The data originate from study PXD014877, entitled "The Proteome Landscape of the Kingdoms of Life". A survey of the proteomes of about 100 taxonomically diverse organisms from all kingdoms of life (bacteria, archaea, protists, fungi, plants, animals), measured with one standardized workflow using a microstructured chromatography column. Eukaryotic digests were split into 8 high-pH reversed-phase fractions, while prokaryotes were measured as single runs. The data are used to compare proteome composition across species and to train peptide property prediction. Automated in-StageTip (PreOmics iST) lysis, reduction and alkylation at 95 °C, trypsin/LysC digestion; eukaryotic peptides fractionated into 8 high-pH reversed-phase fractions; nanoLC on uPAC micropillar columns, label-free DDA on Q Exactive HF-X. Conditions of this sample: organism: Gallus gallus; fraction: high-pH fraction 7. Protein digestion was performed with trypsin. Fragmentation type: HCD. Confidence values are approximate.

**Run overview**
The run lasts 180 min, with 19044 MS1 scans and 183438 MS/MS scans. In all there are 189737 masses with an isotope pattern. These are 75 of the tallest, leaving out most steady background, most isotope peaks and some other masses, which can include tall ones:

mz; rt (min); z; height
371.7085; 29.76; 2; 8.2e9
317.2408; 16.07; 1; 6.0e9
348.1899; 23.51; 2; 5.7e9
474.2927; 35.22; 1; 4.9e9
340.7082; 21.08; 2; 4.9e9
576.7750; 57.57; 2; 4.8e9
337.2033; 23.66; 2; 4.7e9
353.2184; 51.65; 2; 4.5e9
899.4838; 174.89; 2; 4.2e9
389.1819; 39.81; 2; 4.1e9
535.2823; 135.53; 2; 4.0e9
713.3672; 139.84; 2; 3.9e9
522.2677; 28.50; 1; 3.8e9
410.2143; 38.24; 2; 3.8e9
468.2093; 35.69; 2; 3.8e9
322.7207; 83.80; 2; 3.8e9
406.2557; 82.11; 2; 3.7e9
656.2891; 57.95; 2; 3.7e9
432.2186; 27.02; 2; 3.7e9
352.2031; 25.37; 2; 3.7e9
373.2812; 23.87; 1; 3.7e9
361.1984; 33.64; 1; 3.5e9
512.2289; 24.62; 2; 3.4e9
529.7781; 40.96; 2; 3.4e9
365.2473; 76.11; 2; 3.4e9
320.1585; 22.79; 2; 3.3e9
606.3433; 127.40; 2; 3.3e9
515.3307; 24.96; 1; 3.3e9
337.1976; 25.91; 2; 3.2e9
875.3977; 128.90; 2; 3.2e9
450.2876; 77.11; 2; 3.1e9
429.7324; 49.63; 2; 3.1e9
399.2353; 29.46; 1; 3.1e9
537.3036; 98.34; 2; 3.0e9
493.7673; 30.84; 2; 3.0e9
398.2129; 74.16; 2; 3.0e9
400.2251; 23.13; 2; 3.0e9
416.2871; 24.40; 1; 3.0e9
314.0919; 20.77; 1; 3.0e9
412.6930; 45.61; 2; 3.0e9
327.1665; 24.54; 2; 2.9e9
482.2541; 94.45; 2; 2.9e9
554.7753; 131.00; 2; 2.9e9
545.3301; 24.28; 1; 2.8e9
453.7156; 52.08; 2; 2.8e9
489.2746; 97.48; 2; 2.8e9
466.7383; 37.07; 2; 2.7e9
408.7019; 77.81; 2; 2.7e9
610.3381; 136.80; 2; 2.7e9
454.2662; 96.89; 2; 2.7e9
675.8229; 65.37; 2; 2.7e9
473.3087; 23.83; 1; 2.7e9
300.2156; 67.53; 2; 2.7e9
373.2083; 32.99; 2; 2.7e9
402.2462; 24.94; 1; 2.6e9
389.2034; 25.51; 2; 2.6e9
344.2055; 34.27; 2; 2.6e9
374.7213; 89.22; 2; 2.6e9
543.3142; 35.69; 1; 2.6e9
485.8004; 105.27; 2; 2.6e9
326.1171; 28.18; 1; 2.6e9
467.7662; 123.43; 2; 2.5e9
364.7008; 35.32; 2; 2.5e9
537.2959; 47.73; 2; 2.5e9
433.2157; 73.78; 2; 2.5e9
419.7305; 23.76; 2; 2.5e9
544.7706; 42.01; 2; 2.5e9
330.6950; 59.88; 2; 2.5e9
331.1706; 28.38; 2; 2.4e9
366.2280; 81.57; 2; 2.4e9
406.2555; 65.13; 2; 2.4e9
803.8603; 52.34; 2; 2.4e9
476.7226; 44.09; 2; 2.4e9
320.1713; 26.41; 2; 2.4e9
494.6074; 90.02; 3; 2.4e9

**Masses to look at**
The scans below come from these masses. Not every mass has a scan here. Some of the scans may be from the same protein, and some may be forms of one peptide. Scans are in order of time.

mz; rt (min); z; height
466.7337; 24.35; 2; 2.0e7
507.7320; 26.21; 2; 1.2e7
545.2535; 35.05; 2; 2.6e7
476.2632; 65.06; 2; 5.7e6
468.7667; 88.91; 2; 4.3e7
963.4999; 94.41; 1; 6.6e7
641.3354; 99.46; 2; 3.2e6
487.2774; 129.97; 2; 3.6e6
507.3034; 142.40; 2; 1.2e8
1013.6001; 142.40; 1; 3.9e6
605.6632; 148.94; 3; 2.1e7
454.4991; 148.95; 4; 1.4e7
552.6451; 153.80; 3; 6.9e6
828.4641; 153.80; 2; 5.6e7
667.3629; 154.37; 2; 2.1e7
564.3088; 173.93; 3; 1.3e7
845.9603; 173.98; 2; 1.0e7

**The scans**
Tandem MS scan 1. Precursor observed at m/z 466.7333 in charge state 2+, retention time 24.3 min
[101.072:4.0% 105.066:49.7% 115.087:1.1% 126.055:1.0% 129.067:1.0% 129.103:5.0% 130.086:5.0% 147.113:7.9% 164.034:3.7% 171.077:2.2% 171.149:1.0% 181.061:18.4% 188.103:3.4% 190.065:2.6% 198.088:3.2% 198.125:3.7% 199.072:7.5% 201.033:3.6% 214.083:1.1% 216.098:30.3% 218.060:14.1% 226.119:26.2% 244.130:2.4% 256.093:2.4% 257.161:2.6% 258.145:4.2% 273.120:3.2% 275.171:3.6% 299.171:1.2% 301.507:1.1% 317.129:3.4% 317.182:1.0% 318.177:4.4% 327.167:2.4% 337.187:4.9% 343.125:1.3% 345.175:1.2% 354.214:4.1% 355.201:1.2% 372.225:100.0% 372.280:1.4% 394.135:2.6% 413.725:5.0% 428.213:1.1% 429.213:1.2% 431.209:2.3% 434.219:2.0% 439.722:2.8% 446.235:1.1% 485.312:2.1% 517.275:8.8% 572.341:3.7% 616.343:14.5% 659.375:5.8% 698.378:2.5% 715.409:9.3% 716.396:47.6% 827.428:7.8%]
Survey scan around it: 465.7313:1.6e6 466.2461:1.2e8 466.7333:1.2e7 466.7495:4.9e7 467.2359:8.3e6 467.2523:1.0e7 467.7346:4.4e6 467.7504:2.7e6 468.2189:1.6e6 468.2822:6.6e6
Interpretation: GC[Carbamidomethyl]VVAQGGGK 0.99
Annotation:
imm Q 101.072
y1-H2O+ 129.103
y1-NH3+ 130.086
y1+ 147.113
a2+ 190.065
b2+ 218.060
y3-NH3+ 244.130
b3+ 317.129
y4+ 318.177
y5-NH3+ 429.213
y5+ 446.235
y6+ 517.275
y7+ 616.343
y8-NH3+ 698.378
y8+ 715.409

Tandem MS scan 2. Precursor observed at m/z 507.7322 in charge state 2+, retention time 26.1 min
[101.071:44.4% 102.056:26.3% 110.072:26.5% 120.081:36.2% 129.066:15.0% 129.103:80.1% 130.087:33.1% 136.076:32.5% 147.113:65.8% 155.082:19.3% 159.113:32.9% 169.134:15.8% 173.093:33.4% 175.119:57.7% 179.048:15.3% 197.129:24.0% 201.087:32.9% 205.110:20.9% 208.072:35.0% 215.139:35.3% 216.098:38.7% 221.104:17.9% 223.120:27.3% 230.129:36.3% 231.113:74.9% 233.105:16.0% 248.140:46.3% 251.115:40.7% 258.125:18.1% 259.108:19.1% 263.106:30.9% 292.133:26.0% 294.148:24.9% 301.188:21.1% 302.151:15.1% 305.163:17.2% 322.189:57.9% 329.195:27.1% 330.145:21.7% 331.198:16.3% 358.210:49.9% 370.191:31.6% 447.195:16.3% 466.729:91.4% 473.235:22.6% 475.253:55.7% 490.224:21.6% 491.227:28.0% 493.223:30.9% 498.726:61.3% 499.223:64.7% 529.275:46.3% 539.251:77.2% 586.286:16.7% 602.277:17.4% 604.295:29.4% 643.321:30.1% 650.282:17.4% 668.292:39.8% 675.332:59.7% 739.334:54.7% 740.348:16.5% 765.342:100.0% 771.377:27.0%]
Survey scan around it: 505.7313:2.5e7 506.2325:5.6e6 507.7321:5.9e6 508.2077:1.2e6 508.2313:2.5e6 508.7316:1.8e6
Interpretation: QFAEGSTM[Oxidation]K 0.99
Annotation:
a1+ 101.071
imm E 102.056
imm F 120.081
y1-H2O+ 129.103
y1-NH3+ 130.087
y1+ 147.113
y4-NH3++ 233.105
a2+ 248.140
b2-H2O+ 258.125
b2-NH3+ 259.108
y2+ 294.148
b3-NH3+ 330.145
y3-CH4SO+ 331.198
y5-CH4SO+ 475.253
p-H2O++ 498.726
p-NH3++ 499.223
y5+ 539.251
y6-CH4SO+ 604.295
y6-H2O+ 650.282
y6+ 668.292
y7-CH4SO+ 675.332
y7+ 739.334

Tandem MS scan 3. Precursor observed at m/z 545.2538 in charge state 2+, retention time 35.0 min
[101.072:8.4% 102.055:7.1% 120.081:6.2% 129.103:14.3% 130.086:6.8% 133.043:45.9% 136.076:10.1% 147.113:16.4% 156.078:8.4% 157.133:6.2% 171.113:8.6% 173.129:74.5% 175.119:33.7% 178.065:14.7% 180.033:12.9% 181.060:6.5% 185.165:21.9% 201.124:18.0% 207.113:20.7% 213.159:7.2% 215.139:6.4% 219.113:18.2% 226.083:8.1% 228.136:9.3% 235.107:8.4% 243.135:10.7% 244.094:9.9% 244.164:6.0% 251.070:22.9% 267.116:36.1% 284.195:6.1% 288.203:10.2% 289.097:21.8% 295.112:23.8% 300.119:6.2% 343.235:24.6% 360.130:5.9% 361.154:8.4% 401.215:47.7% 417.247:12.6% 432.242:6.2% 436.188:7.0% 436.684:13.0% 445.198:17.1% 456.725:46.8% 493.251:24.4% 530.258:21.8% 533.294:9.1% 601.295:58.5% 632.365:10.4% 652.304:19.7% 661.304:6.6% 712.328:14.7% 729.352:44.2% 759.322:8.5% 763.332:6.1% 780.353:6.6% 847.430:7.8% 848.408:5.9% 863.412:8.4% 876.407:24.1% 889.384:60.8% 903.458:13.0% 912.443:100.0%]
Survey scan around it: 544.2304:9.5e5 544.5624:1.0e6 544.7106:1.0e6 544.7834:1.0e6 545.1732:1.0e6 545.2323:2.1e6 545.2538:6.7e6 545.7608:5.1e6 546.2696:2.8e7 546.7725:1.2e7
Interpretation: SLC[Carbamidomethyl]QAEPER 0.99
Annotation:
imm Q 101.072
imm E 102.055
imm C(cam) 133.043
a2+ 173.129
y1+ 175.119
b2+ 201.124
b3+ 361.154
y3+ 401.215
y7-H2O++ 436.188
y7-NH3++ 436.684
y7++ 445.198
y4+ 530.258
y5+ 601.295
y6-NH3+ 712.328
y6+ 729.352
y7+ 889.384

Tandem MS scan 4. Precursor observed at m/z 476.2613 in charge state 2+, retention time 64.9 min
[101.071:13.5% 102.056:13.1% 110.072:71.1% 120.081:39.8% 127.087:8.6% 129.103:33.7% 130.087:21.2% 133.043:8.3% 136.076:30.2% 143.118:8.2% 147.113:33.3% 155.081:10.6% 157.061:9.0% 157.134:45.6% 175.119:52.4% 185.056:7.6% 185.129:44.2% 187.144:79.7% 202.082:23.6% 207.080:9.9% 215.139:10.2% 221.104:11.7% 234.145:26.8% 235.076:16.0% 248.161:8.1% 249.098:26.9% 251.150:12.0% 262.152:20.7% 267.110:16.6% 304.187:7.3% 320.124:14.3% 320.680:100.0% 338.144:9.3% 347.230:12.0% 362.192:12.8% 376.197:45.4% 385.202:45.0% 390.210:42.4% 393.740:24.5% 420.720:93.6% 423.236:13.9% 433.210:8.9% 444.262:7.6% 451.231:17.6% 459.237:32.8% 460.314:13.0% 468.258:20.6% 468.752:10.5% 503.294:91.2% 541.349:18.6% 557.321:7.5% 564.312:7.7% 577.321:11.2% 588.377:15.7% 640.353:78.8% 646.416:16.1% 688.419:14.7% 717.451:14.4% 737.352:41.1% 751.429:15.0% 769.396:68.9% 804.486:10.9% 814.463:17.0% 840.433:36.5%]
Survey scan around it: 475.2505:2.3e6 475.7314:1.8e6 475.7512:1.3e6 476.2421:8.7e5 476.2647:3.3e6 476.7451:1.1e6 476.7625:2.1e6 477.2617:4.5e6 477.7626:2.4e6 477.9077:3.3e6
Interpretation: M[Oxidation]SASVLLSK 0.90
Annotation:
y1-H2O+ 129.103
y1-NH3+ 130.087
y1+ 147.113
a2+ 207.080
y2+ 234.145
b2+ 235.076
y3+ 347.230
y8-H2O++ 393.740
p-CH4SO++ 444.262
y4+ 460.314
y6+ 646.416
y7+ 717.451
y8+ 804.486

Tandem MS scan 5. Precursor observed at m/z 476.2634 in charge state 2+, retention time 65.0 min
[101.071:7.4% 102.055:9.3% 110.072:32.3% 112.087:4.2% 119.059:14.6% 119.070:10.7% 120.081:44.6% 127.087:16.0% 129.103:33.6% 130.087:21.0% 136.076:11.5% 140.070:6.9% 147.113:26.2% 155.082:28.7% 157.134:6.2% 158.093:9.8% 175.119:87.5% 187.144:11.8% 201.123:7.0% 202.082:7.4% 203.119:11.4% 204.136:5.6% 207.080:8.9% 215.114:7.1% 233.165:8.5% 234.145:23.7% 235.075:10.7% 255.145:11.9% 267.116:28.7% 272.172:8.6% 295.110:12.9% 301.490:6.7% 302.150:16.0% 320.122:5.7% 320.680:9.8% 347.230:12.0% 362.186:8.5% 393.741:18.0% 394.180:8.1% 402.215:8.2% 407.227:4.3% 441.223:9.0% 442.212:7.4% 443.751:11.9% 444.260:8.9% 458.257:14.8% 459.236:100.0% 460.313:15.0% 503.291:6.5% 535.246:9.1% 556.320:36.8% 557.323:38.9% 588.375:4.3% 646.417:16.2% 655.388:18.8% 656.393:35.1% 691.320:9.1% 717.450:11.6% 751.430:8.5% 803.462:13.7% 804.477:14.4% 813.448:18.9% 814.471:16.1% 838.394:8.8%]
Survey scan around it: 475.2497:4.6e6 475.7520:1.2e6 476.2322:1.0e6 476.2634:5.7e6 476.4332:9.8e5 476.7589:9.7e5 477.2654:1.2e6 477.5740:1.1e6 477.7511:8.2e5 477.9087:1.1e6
The same precursor as scan 4 and at about the same time. The peaks in common include scan 4's b2+, y1+, y2+, y3+, y4+, y6+, y7+ and y8+.
Interpretation: M[Oxidation]SASVLLSK 0.99
Annotation:
y1-H2O+ 129.103
y1-NH3+ 130.087
y1+ 147.113
a2+ 207.080
y2+ 234.145
b2+ 235.075
y3+ 347.230
y8-H2O++ 393.741
y4+ 460.313
y6+ 646.417
y7+ 717.450
y8+ 804.477

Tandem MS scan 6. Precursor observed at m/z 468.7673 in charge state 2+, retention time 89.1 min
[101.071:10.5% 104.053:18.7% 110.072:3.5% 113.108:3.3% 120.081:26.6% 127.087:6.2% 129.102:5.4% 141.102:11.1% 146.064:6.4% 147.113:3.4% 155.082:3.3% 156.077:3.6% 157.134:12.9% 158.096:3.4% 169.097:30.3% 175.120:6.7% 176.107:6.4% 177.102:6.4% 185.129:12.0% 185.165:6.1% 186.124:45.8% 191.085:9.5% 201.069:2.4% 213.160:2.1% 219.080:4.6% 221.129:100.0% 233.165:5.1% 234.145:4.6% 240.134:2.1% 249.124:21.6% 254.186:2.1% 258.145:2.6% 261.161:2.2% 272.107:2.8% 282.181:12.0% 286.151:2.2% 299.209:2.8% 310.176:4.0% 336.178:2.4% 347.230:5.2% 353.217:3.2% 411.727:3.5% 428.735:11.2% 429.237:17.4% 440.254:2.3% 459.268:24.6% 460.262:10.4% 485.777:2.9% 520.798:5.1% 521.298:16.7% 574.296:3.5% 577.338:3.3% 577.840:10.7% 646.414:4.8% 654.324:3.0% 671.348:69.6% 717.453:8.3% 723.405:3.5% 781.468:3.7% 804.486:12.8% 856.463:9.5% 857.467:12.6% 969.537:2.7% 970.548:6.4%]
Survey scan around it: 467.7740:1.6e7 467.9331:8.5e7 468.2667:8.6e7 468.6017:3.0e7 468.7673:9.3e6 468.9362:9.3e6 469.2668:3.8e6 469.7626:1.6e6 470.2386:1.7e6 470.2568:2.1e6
Interpretation: MSASVLLSK selected as M+1 0.90
Annotation:
imm M 104.053
y1-H2O+ 129.102
y1+ 147.113
a2+ 191.085
b2-H2O+ 201.069
b2+ 219.080
y2+ 234.145
b3-H2O+ 272.107
y3+ 347.230
y6+ 646.414
y7+ 717.453
y8+ 804.486

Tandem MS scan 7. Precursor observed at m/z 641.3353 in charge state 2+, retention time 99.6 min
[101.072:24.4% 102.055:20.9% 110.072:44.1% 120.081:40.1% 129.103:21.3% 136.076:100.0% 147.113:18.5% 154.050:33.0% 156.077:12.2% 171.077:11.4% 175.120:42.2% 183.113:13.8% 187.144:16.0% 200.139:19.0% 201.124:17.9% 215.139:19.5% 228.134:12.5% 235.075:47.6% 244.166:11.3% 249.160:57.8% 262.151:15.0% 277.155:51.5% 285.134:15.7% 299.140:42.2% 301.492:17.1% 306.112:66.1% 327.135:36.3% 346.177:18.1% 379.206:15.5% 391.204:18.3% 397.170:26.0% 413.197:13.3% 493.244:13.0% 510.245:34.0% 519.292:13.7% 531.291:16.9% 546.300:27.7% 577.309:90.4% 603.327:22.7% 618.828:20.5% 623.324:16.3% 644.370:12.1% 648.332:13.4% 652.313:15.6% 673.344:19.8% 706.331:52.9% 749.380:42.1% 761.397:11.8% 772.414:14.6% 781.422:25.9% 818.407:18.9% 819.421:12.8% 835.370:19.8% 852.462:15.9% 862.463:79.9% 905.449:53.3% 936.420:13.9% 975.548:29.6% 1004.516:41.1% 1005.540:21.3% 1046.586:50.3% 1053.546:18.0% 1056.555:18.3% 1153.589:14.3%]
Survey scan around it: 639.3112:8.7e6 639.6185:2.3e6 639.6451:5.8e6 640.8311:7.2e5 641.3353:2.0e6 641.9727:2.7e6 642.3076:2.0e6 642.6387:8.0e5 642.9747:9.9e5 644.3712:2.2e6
Interpretation: SM[Oxidation]AILTELGSSR selected as M+1 0.90
Annotation:
imm E 102.055
b2-CH4SO+ 171.077
y1+ 175.120
b2+ 235.075
y2+ 262.151
b3+ 306.112
y5+ 519.292
y6+ 648.332
y7+ 749.380
y8+ 862.463
y9+ 975.548
y10+ 1046.586

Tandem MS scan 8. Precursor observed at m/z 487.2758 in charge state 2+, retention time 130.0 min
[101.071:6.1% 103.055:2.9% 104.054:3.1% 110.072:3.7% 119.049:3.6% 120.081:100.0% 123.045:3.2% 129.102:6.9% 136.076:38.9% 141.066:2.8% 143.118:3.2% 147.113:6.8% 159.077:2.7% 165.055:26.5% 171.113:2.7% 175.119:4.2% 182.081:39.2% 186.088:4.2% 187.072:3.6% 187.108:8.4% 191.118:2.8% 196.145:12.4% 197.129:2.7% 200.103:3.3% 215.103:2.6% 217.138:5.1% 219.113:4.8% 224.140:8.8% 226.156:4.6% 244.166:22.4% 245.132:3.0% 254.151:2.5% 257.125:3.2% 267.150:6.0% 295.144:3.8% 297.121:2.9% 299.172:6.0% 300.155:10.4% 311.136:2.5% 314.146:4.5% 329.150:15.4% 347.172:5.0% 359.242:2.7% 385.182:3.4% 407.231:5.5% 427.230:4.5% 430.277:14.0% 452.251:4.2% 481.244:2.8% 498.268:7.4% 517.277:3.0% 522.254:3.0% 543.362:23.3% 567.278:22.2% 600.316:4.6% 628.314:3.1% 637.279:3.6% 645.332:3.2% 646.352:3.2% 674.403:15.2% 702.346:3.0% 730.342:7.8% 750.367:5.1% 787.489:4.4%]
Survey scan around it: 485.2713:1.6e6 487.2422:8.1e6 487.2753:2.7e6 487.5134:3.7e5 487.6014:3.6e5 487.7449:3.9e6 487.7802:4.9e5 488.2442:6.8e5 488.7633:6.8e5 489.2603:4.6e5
Interpretation: ADLMLAALR 0.90
Annotation:
imm M 104.054
a2+ 159.077
y1+ 175.119
b2+ 187.072
b3+ 300.155
y3+ 359.242
y4+ 430.277
y5+ 543.362
y6+ 674.403
y7+ 787.489

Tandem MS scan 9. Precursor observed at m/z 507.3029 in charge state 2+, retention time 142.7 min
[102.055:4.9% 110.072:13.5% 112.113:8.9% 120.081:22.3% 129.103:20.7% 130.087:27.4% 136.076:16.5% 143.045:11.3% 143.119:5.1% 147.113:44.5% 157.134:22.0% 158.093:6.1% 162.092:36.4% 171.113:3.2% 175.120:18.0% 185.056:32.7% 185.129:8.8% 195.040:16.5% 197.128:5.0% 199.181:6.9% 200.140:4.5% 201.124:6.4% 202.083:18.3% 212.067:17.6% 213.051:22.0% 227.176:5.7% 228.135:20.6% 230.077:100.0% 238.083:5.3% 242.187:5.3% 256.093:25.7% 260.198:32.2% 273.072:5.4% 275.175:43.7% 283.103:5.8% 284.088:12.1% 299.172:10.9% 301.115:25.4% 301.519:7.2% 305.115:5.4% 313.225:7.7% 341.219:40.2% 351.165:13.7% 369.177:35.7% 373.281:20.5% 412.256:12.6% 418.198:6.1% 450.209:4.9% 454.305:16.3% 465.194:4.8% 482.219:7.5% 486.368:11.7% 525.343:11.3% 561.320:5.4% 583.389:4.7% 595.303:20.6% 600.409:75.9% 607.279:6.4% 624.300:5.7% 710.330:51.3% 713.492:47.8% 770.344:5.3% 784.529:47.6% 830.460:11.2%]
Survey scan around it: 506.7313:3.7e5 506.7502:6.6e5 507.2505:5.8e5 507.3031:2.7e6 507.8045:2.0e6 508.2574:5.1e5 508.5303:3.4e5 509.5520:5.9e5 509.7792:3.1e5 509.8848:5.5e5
Interpretation: DNALNLLIK 0.99
Annotation:
y1-H2O+ 129.103
y1-NH3+ 130.087
y1+ 147.113
AL-CO internal 157.134
AL internal 185.129
LL-CO internal 199.181
LN-CO internal 200.140
a2+ 202.083
b2-H2O+ 212.067
b2-NH3+ 213.051
LL internal 227.176
LN internal 228.135
b2+ 230.077
y2-H2O+ 242.187
y2+ 260.198
b3-H2O+ 283.103
b3-NH3+ 284.088
NAL internal 299.172
b3+ 301.115
LNL internal 341.219
y3+ 373.281
ALNL internal 412.256
LNLL internal 454.305
y4+ 486.368
y5-NH3+ 583.389
y5+ 600.409
b6-NH3+ 624.300
y6+ 713.492
y7+ 784.529

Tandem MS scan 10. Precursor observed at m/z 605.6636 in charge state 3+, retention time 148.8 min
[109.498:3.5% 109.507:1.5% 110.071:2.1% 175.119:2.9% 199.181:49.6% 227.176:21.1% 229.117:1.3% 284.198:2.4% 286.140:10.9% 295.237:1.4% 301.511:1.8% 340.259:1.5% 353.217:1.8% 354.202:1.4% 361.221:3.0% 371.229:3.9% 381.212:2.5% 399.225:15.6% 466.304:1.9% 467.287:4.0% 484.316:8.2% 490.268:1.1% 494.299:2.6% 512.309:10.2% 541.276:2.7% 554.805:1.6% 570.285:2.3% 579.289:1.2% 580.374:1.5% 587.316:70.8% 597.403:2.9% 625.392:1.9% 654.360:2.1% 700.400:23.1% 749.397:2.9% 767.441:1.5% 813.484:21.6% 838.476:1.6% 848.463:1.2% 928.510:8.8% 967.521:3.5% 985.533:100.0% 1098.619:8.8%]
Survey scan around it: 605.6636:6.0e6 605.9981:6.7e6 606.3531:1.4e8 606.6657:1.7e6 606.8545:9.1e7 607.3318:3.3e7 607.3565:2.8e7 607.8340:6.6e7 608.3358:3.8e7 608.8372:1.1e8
Interpretation: EAHQLVAVEALIHAADK 0.90
Annotation:
imm H 110.071
y5+ 541.276
b5+ 579.289
y6+ 654.360
b7+ 749.397
y7+ 767.441
y8+ 838.476
b8+ 848.463
y9+ 967.521
Probable second peptide in the scan: LLGDLLPESVR, 2+, precursor 606.35. Ions: y1+ 175.119, b2+ 227.176, b3+ 284.198, y3+ 361.221, b4+ 399.225, b5+ 512.309, y5+ 587.316, b6+ 625.392, y6+ 700.400, y7+ 813.484, y8+ 928.510, y9+ 985.533, y10+ 1098.619

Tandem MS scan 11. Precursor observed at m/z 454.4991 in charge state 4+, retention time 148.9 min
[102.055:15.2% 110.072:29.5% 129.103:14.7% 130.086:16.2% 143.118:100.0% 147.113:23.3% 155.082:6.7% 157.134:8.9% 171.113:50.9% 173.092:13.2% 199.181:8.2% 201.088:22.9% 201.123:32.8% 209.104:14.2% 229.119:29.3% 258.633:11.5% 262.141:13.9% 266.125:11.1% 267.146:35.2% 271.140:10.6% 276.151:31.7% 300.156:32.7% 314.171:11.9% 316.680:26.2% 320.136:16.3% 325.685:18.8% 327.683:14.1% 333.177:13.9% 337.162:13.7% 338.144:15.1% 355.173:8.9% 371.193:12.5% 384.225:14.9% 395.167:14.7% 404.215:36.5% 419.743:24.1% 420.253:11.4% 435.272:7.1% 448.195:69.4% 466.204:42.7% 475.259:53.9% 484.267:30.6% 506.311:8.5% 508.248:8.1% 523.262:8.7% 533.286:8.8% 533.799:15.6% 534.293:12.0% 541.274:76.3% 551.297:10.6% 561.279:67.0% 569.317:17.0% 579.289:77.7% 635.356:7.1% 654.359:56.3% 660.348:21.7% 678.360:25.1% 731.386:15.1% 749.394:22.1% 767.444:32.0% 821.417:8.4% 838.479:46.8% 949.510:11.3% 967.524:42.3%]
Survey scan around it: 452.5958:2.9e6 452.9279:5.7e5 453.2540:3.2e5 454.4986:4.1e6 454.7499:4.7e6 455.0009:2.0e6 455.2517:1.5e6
The same neutral mass as scan 10, in a different charge state and at about the same time. Shared peaks include that scan's b5+, b7+, y5+, y6+, y7+, y8+ and y9+.
Interpretation: EAHQLVAVEALIHAADK 0.99
Annotation:
a1+ 102.055
imm H 110.072
y1-H2O+ 129.103
y1-NH3+ 130.086
VA-CO internal 143.118
y1+ 147.113
VA internal 171.113
a2+ 173.092
b2+ 201.088
VE-CO internal 201.123
AH internal 209.104
VE internal 229.119
y2+ 262.141
HQ internal 266.125
y5++ 271.140
AVE internal 300.156
EAL internal 314.171
b3-H2O+ 320.136
y6++ 327.683
y3+ 333.177
AHQ internal 337.162
b3+ 338.144
AVEA internal 371.193
y7++ 384.225
HAAD internal 395.167
y4+ 404.215
y8++ 419.743
ALIH internal 435.272
b4-H2O+ 448.195
b4+ 466.204
y9-H2O++ 475.259
y9++ 484.267
y5-H2O+ 523.262
y10++ 533.799
y5+ 541.274
a5+ 551.297
b5-H2O+ 561.279
y11++ 569.317
b5+ 579.289
y6+ 654.359
b6-H2O+ 660.348
b6+ 678.360
b7-H2O+ 731.386
b7+ 749.394
y7+ 767.444
y8+ 838.479
y9-H2O+ 949.510
y9+ 967.524

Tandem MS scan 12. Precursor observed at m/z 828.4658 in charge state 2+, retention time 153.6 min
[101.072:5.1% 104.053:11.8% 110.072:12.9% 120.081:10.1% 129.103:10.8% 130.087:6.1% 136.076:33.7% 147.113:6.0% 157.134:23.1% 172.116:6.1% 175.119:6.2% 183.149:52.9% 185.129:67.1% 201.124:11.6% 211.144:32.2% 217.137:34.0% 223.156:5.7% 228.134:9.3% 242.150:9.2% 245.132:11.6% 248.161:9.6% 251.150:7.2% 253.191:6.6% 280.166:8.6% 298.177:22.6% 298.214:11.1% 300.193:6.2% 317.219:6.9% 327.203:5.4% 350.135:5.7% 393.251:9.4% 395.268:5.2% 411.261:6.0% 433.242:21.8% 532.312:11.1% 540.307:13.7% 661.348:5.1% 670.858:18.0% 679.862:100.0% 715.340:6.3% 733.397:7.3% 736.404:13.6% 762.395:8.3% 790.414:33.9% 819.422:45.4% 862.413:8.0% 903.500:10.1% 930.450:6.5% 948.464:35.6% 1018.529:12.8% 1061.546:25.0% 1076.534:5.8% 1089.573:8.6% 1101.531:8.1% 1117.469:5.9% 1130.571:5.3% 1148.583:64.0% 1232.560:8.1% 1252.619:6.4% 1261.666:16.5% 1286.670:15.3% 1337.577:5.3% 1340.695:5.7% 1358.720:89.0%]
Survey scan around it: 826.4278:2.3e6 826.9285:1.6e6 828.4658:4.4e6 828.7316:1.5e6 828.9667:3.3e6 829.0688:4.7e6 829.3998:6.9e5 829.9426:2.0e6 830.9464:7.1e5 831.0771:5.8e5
Interpretation: ALIPLSLEGTEVGQTK 0.99
Annotation:
imm Q 101.072
y1-H2O+ 129.103
y1-NH3+ 130.087
y1+ 147.113
a2+ 157.134
IP-CO internal 183.149
b2+ 185.129
LS internal 201.124
IP internal 211.144
y2+ 248.161
PLS-H2O internal 280.166
PLS internal 298.177
b3+ 298.214
b4+ 395.268
IPLS internal 411.261
y4+ 433.242
y5+ 532.312
PLSLE internal 540.307
y6+ 661.348
y13-H2O++ 670.858
y13++ 679.862
y14++ 736.404
y7+ 762.395
y8+ 819.422
y9-H2O+ 930.450
y9+ 948.464
y10+ 1061.546
y11-H2O+ 1130.571
y11+ 1148.583
y12+ 1261.666
y13-H2O+ 1340.695
y13+ 1358.720

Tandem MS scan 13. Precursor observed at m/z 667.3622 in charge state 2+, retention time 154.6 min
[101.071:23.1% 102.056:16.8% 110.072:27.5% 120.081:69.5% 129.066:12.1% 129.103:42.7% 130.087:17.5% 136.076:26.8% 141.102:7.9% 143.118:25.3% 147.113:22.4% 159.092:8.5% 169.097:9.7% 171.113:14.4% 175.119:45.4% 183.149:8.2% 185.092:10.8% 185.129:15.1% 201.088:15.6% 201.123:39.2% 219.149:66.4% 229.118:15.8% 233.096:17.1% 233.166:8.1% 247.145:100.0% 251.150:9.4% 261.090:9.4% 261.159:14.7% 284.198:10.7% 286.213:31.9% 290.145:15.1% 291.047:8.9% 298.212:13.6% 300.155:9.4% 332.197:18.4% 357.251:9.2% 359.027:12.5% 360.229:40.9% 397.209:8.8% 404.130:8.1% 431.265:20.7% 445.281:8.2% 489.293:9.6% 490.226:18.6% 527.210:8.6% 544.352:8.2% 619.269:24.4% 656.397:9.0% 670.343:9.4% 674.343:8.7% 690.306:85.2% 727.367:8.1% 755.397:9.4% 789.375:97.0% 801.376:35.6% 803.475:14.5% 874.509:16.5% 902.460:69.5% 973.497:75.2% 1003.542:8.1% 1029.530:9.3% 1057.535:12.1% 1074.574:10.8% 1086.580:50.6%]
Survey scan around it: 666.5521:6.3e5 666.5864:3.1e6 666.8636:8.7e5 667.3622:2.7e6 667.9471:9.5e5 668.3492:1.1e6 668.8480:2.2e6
Interpretation: VFLALVAEAEDR selected as M+1 0.99
Annotation:
imm E 102.056
imm F 120.081
VA-CO internal 143.118
VA internal 171.113
y1+ 175.119
LA internal 185.129
AE internal 201.088
a2+ 219.149
FL-CO internal 233.166
b2+ 247.145
FL internal 261.159
ALV internal 284.198
y2+ 290.145
LAL internal 298.212
VAE internal 300.155
FLA internal 332.197
b3+ 360.229
b4+ 431.265
FLAL internal 445.281
y4+ 490.226
b5+ 544.352
y5+ 619.269
y6+ 690.306
y7+ 789.375
y8+ 902.460
y9+ 973.497
y10+ 1086.580

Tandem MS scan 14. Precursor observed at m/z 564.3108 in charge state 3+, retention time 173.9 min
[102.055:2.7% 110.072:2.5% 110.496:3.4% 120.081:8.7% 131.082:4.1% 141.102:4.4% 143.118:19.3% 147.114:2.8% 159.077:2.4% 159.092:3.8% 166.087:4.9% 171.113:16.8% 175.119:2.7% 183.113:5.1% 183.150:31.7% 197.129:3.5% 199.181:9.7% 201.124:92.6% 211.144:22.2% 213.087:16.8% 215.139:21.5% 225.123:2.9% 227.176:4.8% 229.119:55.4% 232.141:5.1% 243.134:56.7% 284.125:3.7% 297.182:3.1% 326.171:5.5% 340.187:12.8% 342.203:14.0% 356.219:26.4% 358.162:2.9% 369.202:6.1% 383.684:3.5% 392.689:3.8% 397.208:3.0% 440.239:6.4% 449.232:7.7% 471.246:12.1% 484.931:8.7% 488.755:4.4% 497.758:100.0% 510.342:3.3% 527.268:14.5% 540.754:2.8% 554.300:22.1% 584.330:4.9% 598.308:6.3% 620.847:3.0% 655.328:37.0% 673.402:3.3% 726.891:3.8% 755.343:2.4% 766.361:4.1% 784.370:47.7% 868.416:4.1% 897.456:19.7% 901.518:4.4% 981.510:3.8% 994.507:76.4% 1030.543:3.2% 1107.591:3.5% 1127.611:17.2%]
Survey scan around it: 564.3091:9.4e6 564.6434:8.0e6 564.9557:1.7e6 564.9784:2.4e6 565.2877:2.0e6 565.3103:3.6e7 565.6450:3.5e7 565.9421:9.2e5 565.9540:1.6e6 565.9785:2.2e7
Interpretation: DLLELLPLEGASAHGR 0.99
Annotation:
imm E 102.055
imm H 110.072
AS-CO internal 131.082
AS internal 159.077
y1+ 175.119
LP-CO internal 183.150
LL-CO internal 199.181
a2+ 201.124
LP internal 211.144
LE-CO internal 215.139
LE-H2O internal 225.123
LL internal 227.176
b2+ 229.119
y2+ 232.141
LE internal 243.134
PLE internal 340.187
b3+ 342.203
LLE internal 356.219
y3+ 369.202
y8-H2O++ 383.684
y8++ 392.689
PLEG internal 397.208
y4+ 440.239
y9++ 449.232
b4+ 471.246
y10-H2O++ 488.755
y10++ 497.758
y5+ 527.268
y11++ 554.300
b5+ 584.330
y6+ 598.308
y7+ 655.328
y8-H2O+ 766.361
y8+ 784.370
y9+ 897.456
y10+ 994.507
y11+ 1107.591
Probable second peptide in the scan: GLAPDLPEDLYHLIK, 3+, precursor 565.31. Ions: y1+ 147.114, b2+ 171.113, y4+ 510.342, y5+ 673.402, y7+ 901.518, y9+ 1127.611

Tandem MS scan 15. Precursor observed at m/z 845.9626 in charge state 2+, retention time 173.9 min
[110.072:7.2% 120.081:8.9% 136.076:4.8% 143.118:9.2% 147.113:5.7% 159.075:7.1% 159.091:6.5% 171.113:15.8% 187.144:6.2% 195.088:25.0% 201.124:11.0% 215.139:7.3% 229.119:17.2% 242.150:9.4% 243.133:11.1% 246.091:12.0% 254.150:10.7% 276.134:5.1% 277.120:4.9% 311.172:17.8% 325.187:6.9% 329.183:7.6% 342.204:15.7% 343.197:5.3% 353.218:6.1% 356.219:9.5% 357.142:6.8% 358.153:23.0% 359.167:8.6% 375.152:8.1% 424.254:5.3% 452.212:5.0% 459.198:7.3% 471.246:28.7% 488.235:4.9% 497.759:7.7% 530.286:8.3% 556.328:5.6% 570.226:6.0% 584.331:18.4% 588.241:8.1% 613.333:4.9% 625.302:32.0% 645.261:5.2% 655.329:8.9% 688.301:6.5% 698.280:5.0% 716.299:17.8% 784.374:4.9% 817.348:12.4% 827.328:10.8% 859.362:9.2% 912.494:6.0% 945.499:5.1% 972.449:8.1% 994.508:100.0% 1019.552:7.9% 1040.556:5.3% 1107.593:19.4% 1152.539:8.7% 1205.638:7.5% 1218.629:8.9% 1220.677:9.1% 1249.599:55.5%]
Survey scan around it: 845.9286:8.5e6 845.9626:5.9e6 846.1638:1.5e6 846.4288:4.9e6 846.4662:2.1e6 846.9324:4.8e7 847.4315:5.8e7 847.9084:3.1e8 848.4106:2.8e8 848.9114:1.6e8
The same neutral mass as scan 14, at another charge and at about the same time. Shared peaks include that scan's b3+, b4+, b5+, y7+, y8+, y10+, y10++ and y11+.
Interpretation: DLLELLPLEGASAHGR 0.90
Annotation:
imm H 110.072
a2+ 201.124
b2+ 229.119
b3+ 342.204
LLE internal 356.219
b4+ 471.246
y10++ 497.759
b5+ 584.331
y7+ 655.329
y8+ 784.374
y10+ 994.508
y11+ 1107.593
y12+ 1220.677
Probable second peptide in the scan: AVASLPPEQMFELMK, 2+, precursor 845.93. Ions: y1+ 147.113, b2+ 171.113, b3+ 242.150, b4+ 329.183, y9+ 1152.539, y10+ 1249.599

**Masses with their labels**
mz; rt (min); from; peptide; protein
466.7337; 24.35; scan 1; GC[Carbamidomethyl]VVAQGGGK; UNC45A
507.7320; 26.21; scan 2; QFAEGSTM[Oxidation]K; UNC45A
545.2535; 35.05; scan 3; SLC[Carbamidomethyl]QAEPER; UNC45A
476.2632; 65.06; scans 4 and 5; M[Oxidation]SASVLLSK; UNC45A
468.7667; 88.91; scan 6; MSASVLLSK selected as M+1; UNC45A
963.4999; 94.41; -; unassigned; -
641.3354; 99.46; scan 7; SM[Oxidation]AILTELGSSR selected as M+1; UNC45A
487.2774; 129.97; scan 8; ADLMLAALR; UNC45A
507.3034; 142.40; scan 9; DNALNLLIK; UNC45A
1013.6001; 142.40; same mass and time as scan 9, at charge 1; DNALNLLIK; UNC45A
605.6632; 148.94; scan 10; EAHQLVAVEALIHAADK; UNC45A
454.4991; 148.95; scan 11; EAHQLVAVEALIHAADK; UNC45A
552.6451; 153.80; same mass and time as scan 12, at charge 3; ALIPLSLEGTEVGQTK; UNC45A
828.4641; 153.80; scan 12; ALIPLSLEGTEVGQTK; UNC45A
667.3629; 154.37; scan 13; VFLALVAEAEDR selected as M+1; UNC45A
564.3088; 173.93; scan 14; DLLELLPLEGASAHGR; UNC45A
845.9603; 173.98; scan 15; DLLELLPLEGASAHGR; UNC45A

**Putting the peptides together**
- Scans 1, 2, 3, 4, 5, 6, 7, 8, 9, 10, 11, 12, 13, 14 and 15: 11 peptides of Protein unc-45 homolog A (UNC45A, A0A1D5P9T4). These scans cover residues 35-43, 195-203, 216-227, 283-307, 355-363, 437-453, 503-511 and 656-693 of its 931 residues.